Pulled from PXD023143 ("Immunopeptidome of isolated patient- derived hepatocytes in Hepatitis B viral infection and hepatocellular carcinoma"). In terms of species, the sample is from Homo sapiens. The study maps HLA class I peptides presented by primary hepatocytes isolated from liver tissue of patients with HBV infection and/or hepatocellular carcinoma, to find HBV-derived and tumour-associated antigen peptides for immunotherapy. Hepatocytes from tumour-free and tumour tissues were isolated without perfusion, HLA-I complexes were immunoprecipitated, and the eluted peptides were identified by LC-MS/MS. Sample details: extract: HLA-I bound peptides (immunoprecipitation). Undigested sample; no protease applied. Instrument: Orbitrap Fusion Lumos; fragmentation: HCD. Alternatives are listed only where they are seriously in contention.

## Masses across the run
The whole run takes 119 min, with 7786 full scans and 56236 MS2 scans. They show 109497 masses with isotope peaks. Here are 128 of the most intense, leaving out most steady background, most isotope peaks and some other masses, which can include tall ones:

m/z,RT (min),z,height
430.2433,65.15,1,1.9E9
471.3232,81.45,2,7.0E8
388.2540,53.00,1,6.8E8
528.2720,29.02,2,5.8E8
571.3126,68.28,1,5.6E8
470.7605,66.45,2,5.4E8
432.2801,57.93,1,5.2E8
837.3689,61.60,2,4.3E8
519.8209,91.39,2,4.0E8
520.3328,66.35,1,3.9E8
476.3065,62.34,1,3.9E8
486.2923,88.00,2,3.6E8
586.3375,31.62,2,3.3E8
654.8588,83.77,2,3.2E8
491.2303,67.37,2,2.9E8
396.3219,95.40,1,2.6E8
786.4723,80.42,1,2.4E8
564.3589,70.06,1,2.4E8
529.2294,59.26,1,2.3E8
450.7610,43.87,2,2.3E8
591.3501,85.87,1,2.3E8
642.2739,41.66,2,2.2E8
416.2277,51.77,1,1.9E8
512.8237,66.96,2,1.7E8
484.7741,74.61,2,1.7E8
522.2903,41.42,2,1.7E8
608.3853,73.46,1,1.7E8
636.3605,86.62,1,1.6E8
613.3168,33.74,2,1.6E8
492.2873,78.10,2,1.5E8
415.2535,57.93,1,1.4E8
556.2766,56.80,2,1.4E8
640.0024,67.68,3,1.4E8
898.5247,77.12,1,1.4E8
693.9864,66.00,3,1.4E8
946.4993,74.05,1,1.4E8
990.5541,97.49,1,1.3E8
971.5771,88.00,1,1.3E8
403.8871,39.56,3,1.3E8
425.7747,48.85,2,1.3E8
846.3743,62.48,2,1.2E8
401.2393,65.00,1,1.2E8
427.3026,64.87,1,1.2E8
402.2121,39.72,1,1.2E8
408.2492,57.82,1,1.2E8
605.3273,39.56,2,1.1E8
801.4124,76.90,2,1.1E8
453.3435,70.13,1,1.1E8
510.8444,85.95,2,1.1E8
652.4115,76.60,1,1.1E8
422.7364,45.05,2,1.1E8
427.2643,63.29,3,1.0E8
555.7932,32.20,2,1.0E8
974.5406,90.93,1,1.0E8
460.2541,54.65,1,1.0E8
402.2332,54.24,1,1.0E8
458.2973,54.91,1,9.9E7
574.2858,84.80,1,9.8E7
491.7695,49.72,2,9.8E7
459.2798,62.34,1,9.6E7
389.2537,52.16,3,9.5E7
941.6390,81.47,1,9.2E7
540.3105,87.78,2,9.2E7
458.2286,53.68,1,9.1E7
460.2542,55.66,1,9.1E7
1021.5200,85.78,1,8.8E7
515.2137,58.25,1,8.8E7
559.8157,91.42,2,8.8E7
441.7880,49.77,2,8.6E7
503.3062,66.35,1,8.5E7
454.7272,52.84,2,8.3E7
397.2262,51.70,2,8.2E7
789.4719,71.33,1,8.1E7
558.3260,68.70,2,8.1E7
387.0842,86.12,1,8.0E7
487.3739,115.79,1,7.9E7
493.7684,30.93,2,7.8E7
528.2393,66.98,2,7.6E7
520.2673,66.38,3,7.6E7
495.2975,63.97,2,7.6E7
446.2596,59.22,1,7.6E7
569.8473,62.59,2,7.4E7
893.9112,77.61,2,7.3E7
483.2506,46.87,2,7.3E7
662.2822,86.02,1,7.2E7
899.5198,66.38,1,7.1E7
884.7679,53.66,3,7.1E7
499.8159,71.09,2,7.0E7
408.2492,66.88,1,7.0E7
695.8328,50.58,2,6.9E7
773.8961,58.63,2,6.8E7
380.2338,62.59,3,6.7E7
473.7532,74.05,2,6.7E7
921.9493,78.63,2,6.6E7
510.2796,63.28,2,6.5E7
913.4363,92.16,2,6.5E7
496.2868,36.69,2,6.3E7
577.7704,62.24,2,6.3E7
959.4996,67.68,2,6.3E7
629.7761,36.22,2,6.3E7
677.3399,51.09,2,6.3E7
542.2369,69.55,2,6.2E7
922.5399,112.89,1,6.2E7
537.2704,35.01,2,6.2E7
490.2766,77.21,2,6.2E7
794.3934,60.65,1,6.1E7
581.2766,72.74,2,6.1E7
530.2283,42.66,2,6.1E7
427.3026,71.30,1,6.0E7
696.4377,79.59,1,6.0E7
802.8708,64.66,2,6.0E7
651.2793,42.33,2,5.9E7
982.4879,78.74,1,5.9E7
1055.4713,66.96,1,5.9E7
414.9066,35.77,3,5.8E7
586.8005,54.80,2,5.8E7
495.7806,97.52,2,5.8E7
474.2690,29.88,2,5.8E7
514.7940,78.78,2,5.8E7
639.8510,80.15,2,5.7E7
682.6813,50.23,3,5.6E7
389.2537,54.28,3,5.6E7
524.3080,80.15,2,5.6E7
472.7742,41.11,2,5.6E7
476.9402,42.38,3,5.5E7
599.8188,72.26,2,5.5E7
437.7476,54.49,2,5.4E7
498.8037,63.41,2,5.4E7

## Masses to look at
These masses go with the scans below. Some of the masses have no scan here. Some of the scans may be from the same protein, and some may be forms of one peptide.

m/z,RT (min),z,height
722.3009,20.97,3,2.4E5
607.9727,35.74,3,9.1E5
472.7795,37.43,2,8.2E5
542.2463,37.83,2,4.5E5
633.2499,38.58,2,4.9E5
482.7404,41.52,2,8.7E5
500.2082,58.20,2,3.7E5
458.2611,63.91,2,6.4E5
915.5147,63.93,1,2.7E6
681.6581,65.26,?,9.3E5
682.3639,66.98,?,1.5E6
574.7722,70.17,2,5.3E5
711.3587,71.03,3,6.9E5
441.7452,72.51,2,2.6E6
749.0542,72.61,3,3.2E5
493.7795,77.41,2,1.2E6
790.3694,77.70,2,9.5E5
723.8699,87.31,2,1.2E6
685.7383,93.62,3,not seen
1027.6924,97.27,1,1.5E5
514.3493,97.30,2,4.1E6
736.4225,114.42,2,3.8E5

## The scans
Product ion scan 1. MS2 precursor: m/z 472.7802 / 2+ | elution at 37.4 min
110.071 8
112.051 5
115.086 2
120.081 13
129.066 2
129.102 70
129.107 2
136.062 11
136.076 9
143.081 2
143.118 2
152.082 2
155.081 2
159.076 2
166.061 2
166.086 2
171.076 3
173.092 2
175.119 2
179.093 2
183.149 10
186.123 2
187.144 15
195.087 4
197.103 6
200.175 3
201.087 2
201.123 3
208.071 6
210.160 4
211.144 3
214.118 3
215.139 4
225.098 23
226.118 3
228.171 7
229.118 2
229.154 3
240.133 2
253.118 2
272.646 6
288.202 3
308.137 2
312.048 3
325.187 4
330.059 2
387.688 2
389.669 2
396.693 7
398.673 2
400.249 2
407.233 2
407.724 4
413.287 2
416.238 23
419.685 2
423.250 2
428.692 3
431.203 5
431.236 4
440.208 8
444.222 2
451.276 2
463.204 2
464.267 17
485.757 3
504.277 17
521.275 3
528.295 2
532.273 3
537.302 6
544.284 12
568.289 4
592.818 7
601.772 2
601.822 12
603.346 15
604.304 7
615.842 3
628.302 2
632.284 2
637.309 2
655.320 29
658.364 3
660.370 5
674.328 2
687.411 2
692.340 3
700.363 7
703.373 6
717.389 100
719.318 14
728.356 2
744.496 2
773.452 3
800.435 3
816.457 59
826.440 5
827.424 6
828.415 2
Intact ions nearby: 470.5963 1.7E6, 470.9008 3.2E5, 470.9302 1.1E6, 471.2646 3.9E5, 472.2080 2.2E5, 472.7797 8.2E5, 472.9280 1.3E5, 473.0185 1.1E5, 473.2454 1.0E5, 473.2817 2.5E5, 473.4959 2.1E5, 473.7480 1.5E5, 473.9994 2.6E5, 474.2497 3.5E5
Annotation: 288.202 [y2], 504.277 [y4], 603.346 [y5], 717.389 [y6], 816.457 [y7], 228.171 [b2], 407.233 [b7++], 700.363 [y6-NH3], 210.160 [b2-H2O], 211.144 [b2-NH3], 325.187 [b3-NH3], 200.175 [a2], 464.267 [precursor-NH3++]
Call: KVNVSERL (prob. 99%)

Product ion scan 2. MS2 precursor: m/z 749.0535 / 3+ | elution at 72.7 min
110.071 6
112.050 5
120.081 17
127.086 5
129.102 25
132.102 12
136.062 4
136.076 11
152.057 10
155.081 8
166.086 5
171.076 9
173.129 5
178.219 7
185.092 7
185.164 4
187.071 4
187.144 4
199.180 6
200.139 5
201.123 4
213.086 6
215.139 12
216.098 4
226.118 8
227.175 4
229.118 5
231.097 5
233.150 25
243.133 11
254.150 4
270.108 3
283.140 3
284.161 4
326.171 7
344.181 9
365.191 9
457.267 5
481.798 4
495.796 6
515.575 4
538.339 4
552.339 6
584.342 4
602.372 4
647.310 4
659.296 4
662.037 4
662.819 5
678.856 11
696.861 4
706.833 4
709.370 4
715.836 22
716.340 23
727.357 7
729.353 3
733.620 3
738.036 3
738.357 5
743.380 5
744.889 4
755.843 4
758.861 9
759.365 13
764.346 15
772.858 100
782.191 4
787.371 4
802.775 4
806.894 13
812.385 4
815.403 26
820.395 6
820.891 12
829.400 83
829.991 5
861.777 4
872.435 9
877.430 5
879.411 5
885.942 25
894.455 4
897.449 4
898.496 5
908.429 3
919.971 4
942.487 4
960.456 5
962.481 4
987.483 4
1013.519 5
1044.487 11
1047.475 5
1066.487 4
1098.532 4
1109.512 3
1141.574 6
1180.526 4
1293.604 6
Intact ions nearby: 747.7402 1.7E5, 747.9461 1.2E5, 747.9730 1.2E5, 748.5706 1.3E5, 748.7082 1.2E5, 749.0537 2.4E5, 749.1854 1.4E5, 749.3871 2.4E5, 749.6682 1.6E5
Annotation: 132.102 [y1], 233.150 [y2], 365.191 [b3], 898.496 [b8], 1013.519 [b9], 1141.574 [b10], 715.836 [b13++], 772.858 [b14++], 829.400 [b15++], 885.942 [b16++], 942.487 [b17++], 215.139 [y2-H2O], 344.181 [y3-H2O], 457.267 [y4-H2O], 706.833 [b13-H2O++], 764.346 [b14-NH3++], 820.395 [b15-H2O++], 820.891 [b15-NH3++], 877.430 [b16-NH3++], 200.139 [a2], 743.380 [precursor-NH3+++], 173.129 [internal VT-CO], 199.180 [internal II-CO], 201.123 [internal VT], 213.086 [internal ET-H2O], 216.098 [internal QS], 227.175 [internal II], 231.097 [internal ET], 243.133 [internal IE], 110.071 [Imm-H], 716.340 [b13++ isotope]
Call: LNHPVTHVDQSSDNIIIETL (prob. 99%)

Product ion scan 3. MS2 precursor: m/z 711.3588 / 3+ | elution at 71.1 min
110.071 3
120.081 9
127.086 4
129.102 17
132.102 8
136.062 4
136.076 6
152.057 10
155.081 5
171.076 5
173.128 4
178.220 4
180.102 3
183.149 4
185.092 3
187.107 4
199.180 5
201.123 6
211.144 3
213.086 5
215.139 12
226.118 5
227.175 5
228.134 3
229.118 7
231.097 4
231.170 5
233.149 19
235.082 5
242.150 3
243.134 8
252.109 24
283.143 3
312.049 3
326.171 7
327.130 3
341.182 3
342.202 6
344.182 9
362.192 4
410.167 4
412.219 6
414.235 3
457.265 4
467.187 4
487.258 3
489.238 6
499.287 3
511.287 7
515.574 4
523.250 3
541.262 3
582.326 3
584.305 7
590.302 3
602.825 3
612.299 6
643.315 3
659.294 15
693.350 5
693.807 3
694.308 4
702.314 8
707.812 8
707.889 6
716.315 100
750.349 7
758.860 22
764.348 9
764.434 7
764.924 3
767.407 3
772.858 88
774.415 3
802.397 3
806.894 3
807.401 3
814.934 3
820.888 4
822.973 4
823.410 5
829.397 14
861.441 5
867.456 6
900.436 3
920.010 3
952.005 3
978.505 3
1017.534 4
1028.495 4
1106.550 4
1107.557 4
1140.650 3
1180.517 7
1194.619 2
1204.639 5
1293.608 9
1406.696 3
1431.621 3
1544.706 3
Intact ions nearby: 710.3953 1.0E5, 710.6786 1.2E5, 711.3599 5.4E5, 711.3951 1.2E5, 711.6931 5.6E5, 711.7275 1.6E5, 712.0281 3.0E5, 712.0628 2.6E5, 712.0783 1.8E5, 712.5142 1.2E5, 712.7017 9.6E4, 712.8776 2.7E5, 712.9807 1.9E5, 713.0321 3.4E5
Relative to scan 2, this peptide measures about 113.08 Da lighter. Recurring here: that scan's y1 and y2. Shifted by that mass, divided by the ion's charge: scan 2's b3 to 252.109 (b2 here), b9 to 900.436 (b8 here), b10 to 1028.495 (b9 here), b13++ to 659.294 (b12++ here), b14++ to 716.315 (b13++ here).
Annotation: 132.102 [y1], 233.149 [y2], 362.192 [y3], 252.109 [b2], 900.436 [b8], 1028.495 [b9], 659.294 [b12++], 1431.621 [b13], 716.315 [b13++], 1544.706 [b14], 772.858 [b14++], 829.397 [b15++], 215.139 [y2-H2O], 344.182 [y3-H2O], 457.265 [y4-H2O], 235.082 [b2-NH3], 764.348 [b14-NH3++], 820.888 [b15-NH3++], 173.128 [internal VT-CO], 199.180 [internal II-CO], 201.123 [internal VT], 213.086 [internal ET-H2O], 227.175 [internal II], 228.134 [internal NI], 231.097 [internal ET], 243.134 [internal IE], 110.071 [Imm-H]
Call: NHPVTHVDQSSDNIIIETL (prob. 99%)

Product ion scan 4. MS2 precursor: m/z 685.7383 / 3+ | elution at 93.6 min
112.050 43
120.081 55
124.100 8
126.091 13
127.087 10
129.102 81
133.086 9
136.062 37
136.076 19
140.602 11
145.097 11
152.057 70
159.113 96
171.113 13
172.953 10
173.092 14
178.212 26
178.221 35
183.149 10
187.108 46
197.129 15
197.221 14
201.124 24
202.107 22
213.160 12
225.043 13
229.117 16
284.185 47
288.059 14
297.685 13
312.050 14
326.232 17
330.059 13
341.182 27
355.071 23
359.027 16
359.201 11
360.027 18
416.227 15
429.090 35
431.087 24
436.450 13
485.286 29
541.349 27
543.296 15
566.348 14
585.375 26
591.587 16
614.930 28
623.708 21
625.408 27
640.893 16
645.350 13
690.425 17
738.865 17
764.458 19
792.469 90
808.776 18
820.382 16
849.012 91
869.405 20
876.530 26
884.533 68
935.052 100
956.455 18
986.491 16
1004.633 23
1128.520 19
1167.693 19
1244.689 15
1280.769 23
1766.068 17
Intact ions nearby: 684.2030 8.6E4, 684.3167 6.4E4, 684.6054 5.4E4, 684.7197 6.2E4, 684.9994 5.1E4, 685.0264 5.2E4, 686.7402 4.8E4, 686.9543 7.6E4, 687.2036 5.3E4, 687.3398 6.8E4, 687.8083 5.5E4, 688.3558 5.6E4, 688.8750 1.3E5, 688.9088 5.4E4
Annotation: 359.201 [y3], 585.375 [y5], 876.530 [y7], 1004.633 [y8], 1167.693 [y9], 1280.769 [y10], 640.893 [y10++], 690.425 [y11++], 884.533 [y15++], 935.052 [y16++], 623.708 [y16+++], 187.108 [b2], 792.469 [b14++], 849.012 [b15++], 284.185 [y5-H2O++], 341.182 [b4-H2O], 159.113 [a2], 145.097 [internal TA-CO], 171.113 [internal LG], 173.092 [internal TA], 201.124 [internal VT], 213.160 [internal VL], 120.081 [Imm-F], 136.076 [Imm-Y]
Call: SVTALGFVLYKYKLLPRS (prob. 99%)

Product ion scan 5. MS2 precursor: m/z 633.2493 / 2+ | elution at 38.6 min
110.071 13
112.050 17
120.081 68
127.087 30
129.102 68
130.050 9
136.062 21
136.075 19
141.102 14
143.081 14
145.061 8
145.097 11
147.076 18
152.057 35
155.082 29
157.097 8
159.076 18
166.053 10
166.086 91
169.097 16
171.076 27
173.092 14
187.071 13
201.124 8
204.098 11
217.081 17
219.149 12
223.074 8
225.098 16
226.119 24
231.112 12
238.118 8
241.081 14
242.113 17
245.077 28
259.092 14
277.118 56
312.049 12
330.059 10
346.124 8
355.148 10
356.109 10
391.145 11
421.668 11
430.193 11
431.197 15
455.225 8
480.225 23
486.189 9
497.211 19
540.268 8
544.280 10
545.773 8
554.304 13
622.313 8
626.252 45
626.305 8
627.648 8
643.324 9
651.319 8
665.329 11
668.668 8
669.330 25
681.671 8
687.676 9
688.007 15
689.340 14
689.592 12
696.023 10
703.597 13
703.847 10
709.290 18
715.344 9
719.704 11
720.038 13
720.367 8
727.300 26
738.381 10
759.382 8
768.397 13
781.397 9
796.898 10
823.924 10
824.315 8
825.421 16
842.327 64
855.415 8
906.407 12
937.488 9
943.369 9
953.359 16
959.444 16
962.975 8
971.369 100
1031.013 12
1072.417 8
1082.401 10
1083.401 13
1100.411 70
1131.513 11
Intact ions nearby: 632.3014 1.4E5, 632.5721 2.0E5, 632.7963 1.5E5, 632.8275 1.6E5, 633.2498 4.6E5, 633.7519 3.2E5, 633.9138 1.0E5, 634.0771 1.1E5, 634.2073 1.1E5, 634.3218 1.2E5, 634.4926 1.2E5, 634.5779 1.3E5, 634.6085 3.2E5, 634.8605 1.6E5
Annotation: 166.086 [y1], 225.098 [b2], 497.211 [b5], 626.252 [b6], 727.300 [b7], 842.327 [b8], 421.668 [b8++], 971.369 [b9], 486.189 [b9++], 1100.411 [b10], 277.118 [y2-H2O], 709.290 [b7-H2O], 355.148 [b7-H2O++], 824.315 [b8-H2O], 953.359 [b9-H2O], 1082.401 [b10-H2O], 943.369 [a9], 1072.417 [a10], 346.124 [internal ETD], 110.071 [Imm-H], 120.081 [Imm-F], 1083.401 [b10-H2O isotope]
Call: SHGSQETDEEF (prob. 99%)

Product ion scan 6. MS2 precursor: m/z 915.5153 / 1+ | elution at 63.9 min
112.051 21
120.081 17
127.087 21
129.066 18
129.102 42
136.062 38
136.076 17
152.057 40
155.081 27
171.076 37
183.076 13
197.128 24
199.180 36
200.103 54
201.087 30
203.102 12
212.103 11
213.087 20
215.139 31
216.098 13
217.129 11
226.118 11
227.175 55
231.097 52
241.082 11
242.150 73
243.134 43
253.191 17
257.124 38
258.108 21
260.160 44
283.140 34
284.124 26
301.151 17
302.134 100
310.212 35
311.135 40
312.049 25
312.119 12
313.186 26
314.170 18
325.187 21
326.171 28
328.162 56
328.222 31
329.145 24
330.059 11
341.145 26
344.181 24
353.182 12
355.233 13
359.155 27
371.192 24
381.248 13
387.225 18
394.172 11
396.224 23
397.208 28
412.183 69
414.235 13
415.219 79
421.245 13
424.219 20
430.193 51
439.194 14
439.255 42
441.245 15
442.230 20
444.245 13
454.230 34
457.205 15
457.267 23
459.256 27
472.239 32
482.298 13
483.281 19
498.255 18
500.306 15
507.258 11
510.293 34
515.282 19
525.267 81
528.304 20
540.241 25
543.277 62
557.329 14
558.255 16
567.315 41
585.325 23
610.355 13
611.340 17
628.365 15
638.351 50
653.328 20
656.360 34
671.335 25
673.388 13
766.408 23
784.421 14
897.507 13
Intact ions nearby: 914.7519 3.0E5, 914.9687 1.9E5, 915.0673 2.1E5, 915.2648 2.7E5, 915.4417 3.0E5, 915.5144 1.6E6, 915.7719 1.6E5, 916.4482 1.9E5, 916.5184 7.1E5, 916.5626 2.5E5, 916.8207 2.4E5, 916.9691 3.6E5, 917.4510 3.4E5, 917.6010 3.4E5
Annotation: 260.160 [y2], 459.256 [y5], 227.175 [b2], 328.222 [b3], 457.267 [b4], 528.304 [b5], 585.325 [b6], 656.360 [b7], 784.421 [b8], 242.150 [y2-H2O], 313.186 [y3-H2O], 371.192 [y4-NH3], 442.230 [y5-NH3], 671.335 [y7-H2O], 439.255 [b4-H2O], 510.293 [b5-H2O], 567.315 [b6-H2O], 638.351 [b7-H2O], 766.408 [b8-H2O], 199.180 [a2], 500.306 [a5], 557.329 [a6], 628.365 [a7], 897.507 [precursor-H2O], 200.103 [internal AGA], 257.124 [internal GAQ], 258.108 [internal EAG], 284.124 [internal TEA-H2O], 302.134 [internal TEA], 326.171 [internal LTE-H2O], 328.162 [internal AGAQ], 329.145 [internal EAGA], 344.181 [internal LTE], 359.155 [internal TEAG], 415.219 [internal LTEA]
Call: ILTEAGAQL (prob. 99%)

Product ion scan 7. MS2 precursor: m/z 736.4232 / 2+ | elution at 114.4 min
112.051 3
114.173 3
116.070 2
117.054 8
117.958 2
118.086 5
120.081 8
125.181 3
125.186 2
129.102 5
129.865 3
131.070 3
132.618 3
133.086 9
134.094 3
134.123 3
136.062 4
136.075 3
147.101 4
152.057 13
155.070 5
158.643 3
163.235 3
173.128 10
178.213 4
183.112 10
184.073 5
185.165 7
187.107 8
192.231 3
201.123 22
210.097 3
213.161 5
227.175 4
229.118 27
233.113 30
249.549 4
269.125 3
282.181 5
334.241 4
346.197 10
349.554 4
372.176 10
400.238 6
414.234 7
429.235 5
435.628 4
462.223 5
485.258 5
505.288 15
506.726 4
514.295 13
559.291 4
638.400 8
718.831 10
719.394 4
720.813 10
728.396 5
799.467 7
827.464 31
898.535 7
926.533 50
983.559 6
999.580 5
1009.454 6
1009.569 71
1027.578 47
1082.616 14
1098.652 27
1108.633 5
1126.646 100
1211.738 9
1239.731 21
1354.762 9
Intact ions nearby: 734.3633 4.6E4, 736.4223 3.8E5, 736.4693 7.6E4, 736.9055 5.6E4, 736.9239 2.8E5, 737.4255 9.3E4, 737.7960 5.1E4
Annotation: 118.086 [y1], 233.113 [y2], 346.197 [y3], 372.176 [b3], 485.258 [b4], 728.396 [b6], 827.464 [b7], 414.234 [b7++], 926.533 [b8], 1027.578 [b9], 514.295 [b9++], 1126.646 [b10], 1239.731 [b11], 1354.762 [b12], 1009.569 [b9-H2O], 505.288 [b9-H2O++], 1108.633 [b10-H2O], 116.070 [a1], 799.467 [a7], 898.535 [a8], 999.580 [a9], 1098.652 [a10], 1211.738 [a11], 173.128 [internal VT-CO], 183.112 [internal VT-H2O], 185.165 [internal VI-CO], 187.107 [internal SV], 201.123 [internal VT], 213.161 [internal VI], 227.175 [internal LL], 229.118 [internal DL], 429.235 [internal TVID]
Call: (+42.01)-TDLLRSVVTVIDV (prob. 99%)

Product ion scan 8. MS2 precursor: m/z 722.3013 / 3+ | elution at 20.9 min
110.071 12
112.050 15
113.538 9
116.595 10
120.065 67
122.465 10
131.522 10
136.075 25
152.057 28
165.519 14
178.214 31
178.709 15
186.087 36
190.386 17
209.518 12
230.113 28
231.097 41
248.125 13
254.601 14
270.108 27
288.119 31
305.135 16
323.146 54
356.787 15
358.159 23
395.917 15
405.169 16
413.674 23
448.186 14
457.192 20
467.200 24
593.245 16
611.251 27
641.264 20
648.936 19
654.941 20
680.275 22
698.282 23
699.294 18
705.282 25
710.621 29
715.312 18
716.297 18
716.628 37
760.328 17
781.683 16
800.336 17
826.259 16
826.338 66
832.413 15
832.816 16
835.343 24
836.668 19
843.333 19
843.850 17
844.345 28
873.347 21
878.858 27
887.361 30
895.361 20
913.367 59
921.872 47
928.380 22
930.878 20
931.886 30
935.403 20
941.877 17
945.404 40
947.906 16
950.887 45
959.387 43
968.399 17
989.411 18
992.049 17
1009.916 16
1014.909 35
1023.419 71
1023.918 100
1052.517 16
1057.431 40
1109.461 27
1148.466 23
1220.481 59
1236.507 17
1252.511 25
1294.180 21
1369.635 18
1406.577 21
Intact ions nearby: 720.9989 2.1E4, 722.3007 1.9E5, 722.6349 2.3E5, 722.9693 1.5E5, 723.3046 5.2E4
Annotation: 120.065 [y1], 248.125 [y2], 760.328 [y8], 945.404 [y10], 1252.511 [y13], 921.872 [y20++], 186.087 [b2], 323.146 [b3], 467.200 [b5], 611.251 [b7], 698.282 [b8], 826.338 [b9], 413.674 [b9++], 913.367 [b10], 457.192 [b10++], 1057.431 [b12], 1220.481 [b13], 800.336 [b17++], 843.850 [b18++], 887.361 [b19++], 930.878 [b20++], 959.387 [b21++], 1023.419 [b22++], 230.113 [y2-H2O], 231.097 [y2-NH3], 288.119 [y3-NH3], 928.380 [y10-NH3], 1148.466 [y12-NH3], 305.135 [b3-H2O], 593.245 [b7-H2O], 680.275 [b8-H2O], 405.169 [b9-NH3++], 895.361 [b10-H2O], 448.186 [b10-H2O++], 835.343 [b18-NH3++], 878.858 [b19-NH3++], 950.887 [b21-NH3++], 1014.909 [b22-NH3++], 716.297 [precursor-H2O+++], 716.628 [precursor-NH3+++], 110.071 [Imm-H], 136.075 [Imm-Y], 844.345 [b18++ isotope], 1023.918 [b22++ isotope]
Call: GQHGSGSSQSSGYGQHGSSSGQT (prob. 99%)

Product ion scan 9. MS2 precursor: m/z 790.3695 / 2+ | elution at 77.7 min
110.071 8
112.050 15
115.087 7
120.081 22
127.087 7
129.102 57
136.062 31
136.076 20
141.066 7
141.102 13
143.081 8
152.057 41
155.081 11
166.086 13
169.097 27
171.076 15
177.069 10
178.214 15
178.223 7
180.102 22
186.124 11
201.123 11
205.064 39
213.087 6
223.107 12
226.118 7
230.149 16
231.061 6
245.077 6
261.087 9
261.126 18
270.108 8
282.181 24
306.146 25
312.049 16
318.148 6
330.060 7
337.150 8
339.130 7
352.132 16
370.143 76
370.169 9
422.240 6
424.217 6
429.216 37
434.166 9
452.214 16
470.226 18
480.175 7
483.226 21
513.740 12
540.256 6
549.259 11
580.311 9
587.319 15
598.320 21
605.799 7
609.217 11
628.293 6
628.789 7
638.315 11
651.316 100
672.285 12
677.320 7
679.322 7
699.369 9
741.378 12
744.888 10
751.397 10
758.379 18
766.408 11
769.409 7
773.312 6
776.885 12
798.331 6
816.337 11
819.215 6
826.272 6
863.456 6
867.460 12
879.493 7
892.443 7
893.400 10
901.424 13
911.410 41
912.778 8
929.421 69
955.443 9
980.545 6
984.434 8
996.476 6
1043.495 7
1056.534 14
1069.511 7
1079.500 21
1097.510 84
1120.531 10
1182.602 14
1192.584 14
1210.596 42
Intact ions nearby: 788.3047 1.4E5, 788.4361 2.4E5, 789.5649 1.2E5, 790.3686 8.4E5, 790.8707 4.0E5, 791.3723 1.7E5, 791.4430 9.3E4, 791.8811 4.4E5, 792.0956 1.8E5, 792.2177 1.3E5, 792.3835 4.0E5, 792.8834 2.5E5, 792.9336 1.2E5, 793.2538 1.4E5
Annotation: 166.086 [y1], 223.107 [y2], 370.143 [y3], 483.226 [y4], 651.316 [y6], 1120.531 [y11], 231.061 [b2], 672.285 [b6], 816.337 [b8], 929.421 [b9], 513.740 [b10++], 1097.510 [b11], 549.259 [b11++], 1210.596 [b12], 605.799 [b12++], 679.322 [b13++], 306.146 [y3-CH4SO], 352.132 [y3-H2O], 587.319 [y6-CH4SO], 1056.534 [y11-CH4SO], 798.331 [b8-H2O], 911.410 [b9-H2O], 1079.500 [b11-H2O], 540.256 [b11-H2O++], 1192.584 [b12-H2O], 901.424 [a9], 1069.511 [a11], 1182.602 [a12], 270.108 [internal PDG], 282.181 [internal LPA], 318.148 [internal IM(+15.99)G], 429.216 [internal PAIM(+15.99)], 470.226 [internal PDGSL], 120.081 [Imm-F]
Call: DDTKPDGSLPAIM(+15.99)GF (prob. 99%)

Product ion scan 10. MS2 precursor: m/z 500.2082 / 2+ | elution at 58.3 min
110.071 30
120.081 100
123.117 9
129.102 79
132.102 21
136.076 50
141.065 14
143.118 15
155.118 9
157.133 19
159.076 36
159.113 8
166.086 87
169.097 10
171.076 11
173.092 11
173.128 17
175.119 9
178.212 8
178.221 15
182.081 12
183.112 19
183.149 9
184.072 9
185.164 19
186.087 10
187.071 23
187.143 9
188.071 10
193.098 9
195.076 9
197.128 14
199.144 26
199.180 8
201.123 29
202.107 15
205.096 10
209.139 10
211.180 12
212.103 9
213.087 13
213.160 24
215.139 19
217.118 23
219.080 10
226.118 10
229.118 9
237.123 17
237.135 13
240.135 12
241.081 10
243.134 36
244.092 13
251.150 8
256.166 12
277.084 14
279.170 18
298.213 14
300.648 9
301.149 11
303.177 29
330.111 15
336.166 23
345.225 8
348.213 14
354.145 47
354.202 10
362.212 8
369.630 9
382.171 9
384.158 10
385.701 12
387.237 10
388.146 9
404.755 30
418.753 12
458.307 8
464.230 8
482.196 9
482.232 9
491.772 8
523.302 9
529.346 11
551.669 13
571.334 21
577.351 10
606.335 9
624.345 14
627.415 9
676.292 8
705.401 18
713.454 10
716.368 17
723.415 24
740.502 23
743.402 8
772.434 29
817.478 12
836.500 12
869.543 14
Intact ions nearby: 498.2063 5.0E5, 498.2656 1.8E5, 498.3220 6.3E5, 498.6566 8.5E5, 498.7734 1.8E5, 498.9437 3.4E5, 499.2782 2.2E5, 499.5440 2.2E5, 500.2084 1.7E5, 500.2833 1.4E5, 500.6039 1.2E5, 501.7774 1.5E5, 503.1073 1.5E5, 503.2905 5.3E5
Annotation: 166.086 [y1], 237.123 [y2], 384.158 [y3], 187.071 [b2], 388.146 [b4], 159.076 [a2], 120.081 [Imm-F]
Call: GENSVEM(+15.99)AF (prob. 99%)

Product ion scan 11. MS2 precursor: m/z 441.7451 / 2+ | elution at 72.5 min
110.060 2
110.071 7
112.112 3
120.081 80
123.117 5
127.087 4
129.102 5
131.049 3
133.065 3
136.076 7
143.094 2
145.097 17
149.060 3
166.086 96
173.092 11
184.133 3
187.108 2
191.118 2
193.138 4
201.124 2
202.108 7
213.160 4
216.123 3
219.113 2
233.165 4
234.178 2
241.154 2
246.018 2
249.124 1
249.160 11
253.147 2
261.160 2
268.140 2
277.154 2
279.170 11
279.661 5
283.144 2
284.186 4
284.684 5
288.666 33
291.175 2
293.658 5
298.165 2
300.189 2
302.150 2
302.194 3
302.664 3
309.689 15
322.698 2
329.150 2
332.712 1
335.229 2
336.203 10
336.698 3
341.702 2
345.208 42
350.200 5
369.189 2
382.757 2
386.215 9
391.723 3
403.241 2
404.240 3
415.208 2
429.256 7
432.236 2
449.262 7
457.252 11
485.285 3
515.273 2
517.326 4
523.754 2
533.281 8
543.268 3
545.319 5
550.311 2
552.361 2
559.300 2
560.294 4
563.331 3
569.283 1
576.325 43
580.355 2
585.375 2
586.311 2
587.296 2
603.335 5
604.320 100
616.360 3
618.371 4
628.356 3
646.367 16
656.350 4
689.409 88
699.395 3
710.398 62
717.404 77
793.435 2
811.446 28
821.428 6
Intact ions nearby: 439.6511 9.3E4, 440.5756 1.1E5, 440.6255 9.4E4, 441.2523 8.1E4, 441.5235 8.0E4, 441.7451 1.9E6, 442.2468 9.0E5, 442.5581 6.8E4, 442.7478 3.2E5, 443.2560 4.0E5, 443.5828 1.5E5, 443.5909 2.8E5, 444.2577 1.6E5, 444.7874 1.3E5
Annotation: 166.086 [y1], 279.170 [y2], 710.398 [y6], 811.446 [y7], 173.092 [b2], 386.215 [b4], 457.252 [b5], 604.320 [b6], 302.664 [b6++], 717.404 [b7], 261.160 [y2-H2O], 793.435 [y7-H2O], 369.189 [b4-NH3], 586.311 [b6-H2O], 587.296 [b6-NH3], 293.658 [b6-H2O++], 699.395 [b7-H2O], 350.200 [b7-H2O++], 145.097 [a2], 429.256 [a5], 576.325 [a6], 689.409 [a7], 191.118 [internal AF-CO], 219.113 [internal AF], 432.236 [internal GRAF], 120.081 [Imm-F]
Call: ATGRAFLF (prob. 98%)

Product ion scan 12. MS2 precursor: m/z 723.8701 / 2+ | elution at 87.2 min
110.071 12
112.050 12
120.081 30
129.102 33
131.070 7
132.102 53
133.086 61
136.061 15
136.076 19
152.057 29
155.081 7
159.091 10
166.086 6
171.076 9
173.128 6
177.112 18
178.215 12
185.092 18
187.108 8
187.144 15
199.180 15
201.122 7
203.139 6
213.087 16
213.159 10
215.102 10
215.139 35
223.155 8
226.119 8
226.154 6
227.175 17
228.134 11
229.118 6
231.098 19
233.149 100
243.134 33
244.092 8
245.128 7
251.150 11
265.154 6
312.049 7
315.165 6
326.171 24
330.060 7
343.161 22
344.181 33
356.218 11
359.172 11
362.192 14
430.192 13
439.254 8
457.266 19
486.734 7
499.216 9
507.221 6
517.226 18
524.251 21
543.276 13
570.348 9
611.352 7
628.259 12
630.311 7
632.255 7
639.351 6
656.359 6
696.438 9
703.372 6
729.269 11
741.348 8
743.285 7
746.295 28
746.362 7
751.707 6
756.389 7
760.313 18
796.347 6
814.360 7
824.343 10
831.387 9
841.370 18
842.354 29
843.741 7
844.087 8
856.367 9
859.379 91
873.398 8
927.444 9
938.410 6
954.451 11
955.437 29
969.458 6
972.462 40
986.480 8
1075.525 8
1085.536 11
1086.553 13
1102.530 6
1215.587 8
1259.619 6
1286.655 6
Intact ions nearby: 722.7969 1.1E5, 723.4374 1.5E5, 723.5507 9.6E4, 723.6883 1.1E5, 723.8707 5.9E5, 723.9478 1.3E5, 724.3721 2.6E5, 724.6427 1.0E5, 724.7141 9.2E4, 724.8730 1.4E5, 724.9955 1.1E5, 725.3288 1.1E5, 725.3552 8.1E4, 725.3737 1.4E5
Relative to scan 3, the neutral mass is about 685.33 Da lighter. Shared peaks include scan 3's y1, y2 and y3. Moved by the same mass: that scan's b8 to 215.102 (b2 here), b9 to 343.161 (b3 here), b13 to 746.295 (b7 here), b14 to 859.379 (b8 here).
Annotation: 132.102 [y1], 233.149 [y2], 362.192 [y3], 215.102 [b2], 343.161 [b3], 430.192 [b4], 517.226 [b5], 632.255 [b6], 746.295 [b7], 859.379 [b8], 972.462 [b9], 215.139 [y2-H2O], 344.181 [y3-H2O], 457.266 [y4-H2O], 570.348 [y5-H2O], 499.216 [b5-H2O], 729.269 [b7-NH3], 841.370 [b8-H2O], 842.354 [b8-NH3], 954.451 [b9-H2O], 955.437 [b9-NH3], 187.108 [a2], 315.165 [a3], 831.387 [a8], 199.180 [internal II-CO], 213.087 [internal ET-H2O], 227.175 [internal II], 228.134 [internal NI], 231.098 [internal ET], 243.134 [internal IE], 244.092 [internal DQ], 356.218 [internal IIE]
Call: VDQSSDNIIIETL (prob. 99%)

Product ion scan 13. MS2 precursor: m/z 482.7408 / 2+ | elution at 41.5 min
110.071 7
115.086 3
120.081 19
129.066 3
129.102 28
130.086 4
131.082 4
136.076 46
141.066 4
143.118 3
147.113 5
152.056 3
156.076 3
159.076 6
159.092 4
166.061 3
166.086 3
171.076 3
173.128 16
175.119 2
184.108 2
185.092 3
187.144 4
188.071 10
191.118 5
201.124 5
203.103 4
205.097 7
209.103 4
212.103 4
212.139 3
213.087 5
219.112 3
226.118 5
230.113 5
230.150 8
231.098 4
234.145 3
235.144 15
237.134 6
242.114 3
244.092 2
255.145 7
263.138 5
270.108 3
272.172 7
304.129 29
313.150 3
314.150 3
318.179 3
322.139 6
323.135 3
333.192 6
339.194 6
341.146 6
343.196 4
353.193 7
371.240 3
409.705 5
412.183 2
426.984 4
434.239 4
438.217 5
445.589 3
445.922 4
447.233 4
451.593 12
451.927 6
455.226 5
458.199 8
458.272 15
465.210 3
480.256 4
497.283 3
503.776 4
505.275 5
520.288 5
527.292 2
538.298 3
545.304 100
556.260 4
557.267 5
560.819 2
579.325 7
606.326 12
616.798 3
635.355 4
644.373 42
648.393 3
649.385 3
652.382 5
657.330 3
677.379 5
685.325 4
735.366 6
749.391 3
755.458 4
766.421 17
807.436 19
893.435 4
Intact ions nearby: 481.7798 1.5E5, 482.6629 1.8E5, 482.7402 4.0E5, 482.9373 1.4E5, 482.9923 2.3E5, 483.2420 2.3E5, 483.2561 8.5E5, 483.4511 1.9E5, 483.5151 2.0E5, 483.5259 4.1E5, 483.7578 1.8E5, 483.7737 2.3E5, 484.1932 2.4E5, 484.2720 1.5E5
Annotation: 205.097 [y1], 333.192 [y2], 434.239 [y3], 505.275 [y4], 606.326 [y5], 735.366 [y6], 893.435 [y8], 129.066 [b2], 230.113 [b3], 409.705 [y7-H2O++], 438.217 [y8-H2O++], 212.103 [b3-H2O], 341.146 [b4-H2O], 159.092 [Imm-W]
Call: AGTETATKW (prob. 90%)
Looks chimeric with: GTYVSSVPR, charge 2, m/z 483.26; its peaks: 159.076 [b2], 175.119 [y1], 272.172 [y2], 322.139 [b3], 371.240 [y3], 458.272 [y4], 545.304 [y5], 644.373 [y6], 807.436 [y7]

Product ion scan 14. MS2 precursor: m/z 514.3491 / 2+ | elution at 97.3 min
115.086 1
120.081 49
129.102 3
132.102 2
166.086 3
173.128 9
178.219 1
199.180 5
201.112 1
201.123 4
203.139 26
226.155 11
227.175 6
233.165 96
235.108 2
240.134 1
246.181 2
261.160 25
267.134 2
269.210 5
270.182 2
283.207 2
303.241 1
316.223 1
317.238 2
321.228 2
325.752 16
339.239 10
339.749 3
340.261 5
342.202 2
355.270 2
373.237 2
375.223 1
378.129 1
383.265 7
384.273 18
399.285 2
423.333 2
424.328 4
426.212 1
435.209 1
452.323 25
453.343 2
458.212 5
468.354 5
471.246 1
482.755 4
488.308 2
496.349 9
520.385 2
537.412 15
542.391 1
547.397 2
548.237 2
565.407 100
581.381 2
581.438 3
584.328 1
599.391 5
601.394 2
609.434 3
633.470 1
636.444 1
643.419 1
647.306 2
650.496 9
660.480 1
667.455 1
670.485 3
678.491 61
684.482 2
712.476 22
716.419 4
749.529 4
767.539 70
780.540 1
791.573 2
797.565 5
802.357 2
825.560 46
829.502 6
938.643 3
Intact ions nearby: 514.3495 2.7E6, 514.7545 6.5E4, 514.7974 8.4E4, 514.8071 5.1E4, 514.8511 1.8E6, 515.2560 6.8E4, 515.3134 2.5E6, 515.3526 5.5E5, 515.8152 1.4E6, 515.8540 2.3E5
Annotation: 203.139 [y2], 316.223 [y3], 542.391 [y5], 670.485 [y6], 767.539 [y7], 384.273 [y7++], 261.160 [b2], 599.391 [b5], 712.476 [b6], 825.560 [b7], 938.643 [b8], 581.381 [b5-H2O], 233.165 [a2], 684.482 [a6], 797.565 [a7], 199.180 [internal LL-CO], 226.155 [internal PK], 227.175 [internal LL], 339.239 [internal LPK], 340.261 [internal LLL], 355.270 [internal KLL], 452.323 [internal LPKL], 453.343 [internal LLLL], 468.354 [internal KLLL], 565.407 [internal PKLLL], 678.491 [internal PKLLLL], 120.081 [Imm-F]
Call: FLPKLLLLA (prob. 99%)

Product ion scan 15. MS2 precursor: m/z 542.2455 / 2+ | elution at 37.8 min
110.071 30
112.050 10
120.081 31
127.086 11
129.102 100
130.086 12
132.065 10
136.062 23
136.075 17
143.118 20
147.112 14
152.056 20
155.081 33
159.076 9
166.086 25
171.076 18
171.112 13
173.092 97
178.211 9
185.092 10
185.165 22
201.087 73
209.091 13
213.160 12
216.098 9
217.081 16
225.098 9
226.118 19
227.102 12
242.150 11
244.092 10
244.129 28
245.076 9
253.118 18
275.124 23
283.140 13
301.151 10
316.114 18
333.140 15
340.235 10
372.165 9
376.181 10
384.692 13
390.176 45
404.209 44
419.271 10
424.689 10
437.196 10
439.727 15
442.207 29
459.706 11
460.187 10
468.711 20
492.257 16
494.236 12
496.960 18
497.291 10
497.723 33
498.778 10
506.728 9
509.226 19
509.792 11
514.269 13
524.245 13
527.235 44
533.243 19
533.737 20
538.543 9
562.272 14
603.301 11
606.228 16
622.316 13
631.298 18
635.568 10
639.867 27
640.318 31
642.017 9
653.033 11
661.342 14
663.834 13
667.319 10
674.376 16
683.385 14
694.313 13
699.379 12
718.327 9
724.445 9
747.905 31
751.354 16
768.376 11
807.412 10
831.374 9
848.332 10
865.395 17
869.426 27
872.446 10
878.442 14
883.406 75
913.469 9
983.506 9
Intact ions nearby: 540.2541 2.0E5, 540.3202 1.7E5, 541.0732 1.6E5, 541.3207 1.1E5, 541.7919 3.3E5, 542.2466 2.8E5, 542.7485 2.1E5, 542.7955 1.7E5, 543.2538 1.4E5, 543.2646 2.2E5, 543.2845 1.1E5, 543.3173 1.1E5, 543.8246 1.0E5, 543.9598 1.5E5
Annotation: 166.086 [y1], 253.118 [y2], 390.176 [y3], 527.235 [y4], 640.318 [y5], 768.376 [y6], 384.692 [y6++], 883.406 [y7], 442.207 [y7++], 506.728 [y8++], 201.087 [b2], 316.114 [b3], 694.313 [b6], 831.374 [b7], 459.706 [b8++], 372.165 [y3-H2O], 509.226 [y4-H2O], 751.354 [y6-NH3], 376.181 [y6-NH3++], 865.395 [y7-H2O], 497.723 [y8-H2O++], 173.092 [a2], 533.243 [precursor-H2O++], 533.737 [precursor-NH3++], 494.236 [internal DQLH], 110.071 [Imm-H], 120.081 [Imm-F]
Call: AEDQLHHSF (prob. 99%)

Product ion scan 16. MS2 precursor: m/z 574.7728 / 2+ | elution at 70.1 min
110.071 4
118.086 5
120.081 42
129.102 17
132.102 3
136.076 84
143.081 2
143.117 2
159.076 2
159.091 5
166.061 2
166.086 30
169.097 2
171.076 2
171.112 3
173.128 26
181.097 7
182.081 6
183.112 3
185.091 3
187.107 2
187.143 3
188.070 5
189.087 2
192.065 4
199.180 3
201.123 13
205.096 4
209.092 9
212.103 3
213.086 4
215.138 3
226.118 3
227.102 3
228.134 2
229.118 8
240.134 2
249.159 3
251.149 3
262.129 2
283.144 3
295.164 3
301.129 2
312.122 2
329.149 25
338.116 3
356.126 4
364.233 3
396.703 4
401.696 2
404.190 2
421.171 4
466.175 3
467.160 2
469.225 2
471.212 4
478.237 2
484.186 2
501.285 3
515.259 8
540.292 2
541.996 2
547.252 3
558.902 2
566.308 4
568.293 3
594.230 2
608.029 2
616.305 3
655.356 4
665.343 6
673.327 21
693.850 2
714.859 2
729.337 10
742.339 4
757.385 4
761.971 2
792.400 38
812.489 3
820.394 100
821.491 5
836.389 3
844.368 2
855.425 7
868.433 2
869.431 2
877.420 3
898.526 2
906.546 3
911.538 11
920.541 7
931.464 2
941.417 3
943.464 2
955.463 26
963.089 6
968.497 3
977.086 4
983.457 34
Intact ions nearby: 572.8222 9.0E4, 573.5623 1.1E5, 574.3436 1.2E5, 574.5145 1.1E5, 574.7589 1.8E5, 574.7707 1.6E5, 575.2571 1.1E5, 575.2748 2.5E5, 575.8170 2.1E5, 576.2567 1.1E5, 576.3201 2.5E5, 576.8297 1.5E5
Annotation: 166.086 [y1], 329.149 [y2], 515.259 [b5], 616.305 [b6], 673.327 [b7], 820.394 [b8], 983.457 [b9], 401.696 [b8-H2O++], 792.400 [a8], 955.463 [a9], 159.076 [internal TG], 205.096 [internal GF], 421.171 [internal DTGF], 120.081 [Imm-F], 136.076 [Imm-Y]
Call: ATRADTGFYF (prob. 90%)

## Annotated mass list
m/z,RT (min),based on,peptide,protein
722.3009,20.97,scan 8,GQHGSGSSQSSGYGQHGSSSGQT,"FLG2, a contaminant"
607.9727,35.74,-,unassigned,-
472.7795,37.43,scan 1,KVNVSERL,MAOA
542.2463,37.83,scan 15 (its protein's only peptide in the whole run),AEDQLHHSF,GXYLT1 (rests on one peptide)
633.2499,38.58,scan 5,SHGSQETDEEF,COX5A
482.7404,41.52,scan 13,AGTETATKW,MAOA
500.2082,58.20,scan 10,GENSVEM(+15.99)AF,SIGLEC1
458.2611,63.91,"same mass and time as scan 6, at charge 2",ILTEAGAQL,SIGLEC1
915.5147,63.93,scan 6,ILTEAGAQL,SIGLEC1
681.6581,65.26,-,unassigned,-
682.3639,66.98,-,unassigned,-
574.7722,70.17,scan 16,ATRADTGFYF,SIGLEC1
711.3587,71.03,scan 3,NHPVTHVDQSSDNIIIETL,MAOA
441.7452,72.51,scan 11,ATGRAFLF,YPEL5
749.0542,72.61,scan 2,LNHPVTHVDQSSDNIIIETL,MAOA
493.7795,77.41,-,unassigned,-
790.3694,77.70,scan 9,DDTKPDGSLPAIM(+15.99)GF,MAOA
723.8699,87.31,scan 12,VDQSSDNIIIETL,MAOA
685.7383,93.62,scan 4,SVTALGFVLYKYKLLPRS,MAOA
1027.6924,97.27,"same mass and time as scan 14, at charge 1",FLPKLLLLA,SIGLEC1
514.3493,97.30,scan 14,FLPKLLLLA,SIGLEC1
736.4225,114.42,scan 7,(+42.01)-TDLLRSVVTVIDV,"FLG2, a contaminant"

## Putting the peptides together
- Scans 1, 2, 3, 4, 9, 12 and 13: 7 peptides of Amine oxidase [flavin-containing] A (MAOA, P21397). These scans cover residues 90-97, 240-259, 338-352, 433-441 and 510-527 of its 527 residues.
- Scans 6, 10, 14 and 16: 4 peptides of Sialoadhesin (SIGLEC1, Q9BZZ2). These scans cover residues 3-11, 380-389, 776-784 and 1676-1684 of its 1709 residues.
- Scans 7 and 8: 2 peptides of Filaggrin-2 (FLG2, Q5D862), a common contaminant. These scans cover residues 2-14 and 846-868 of its 2391 residues.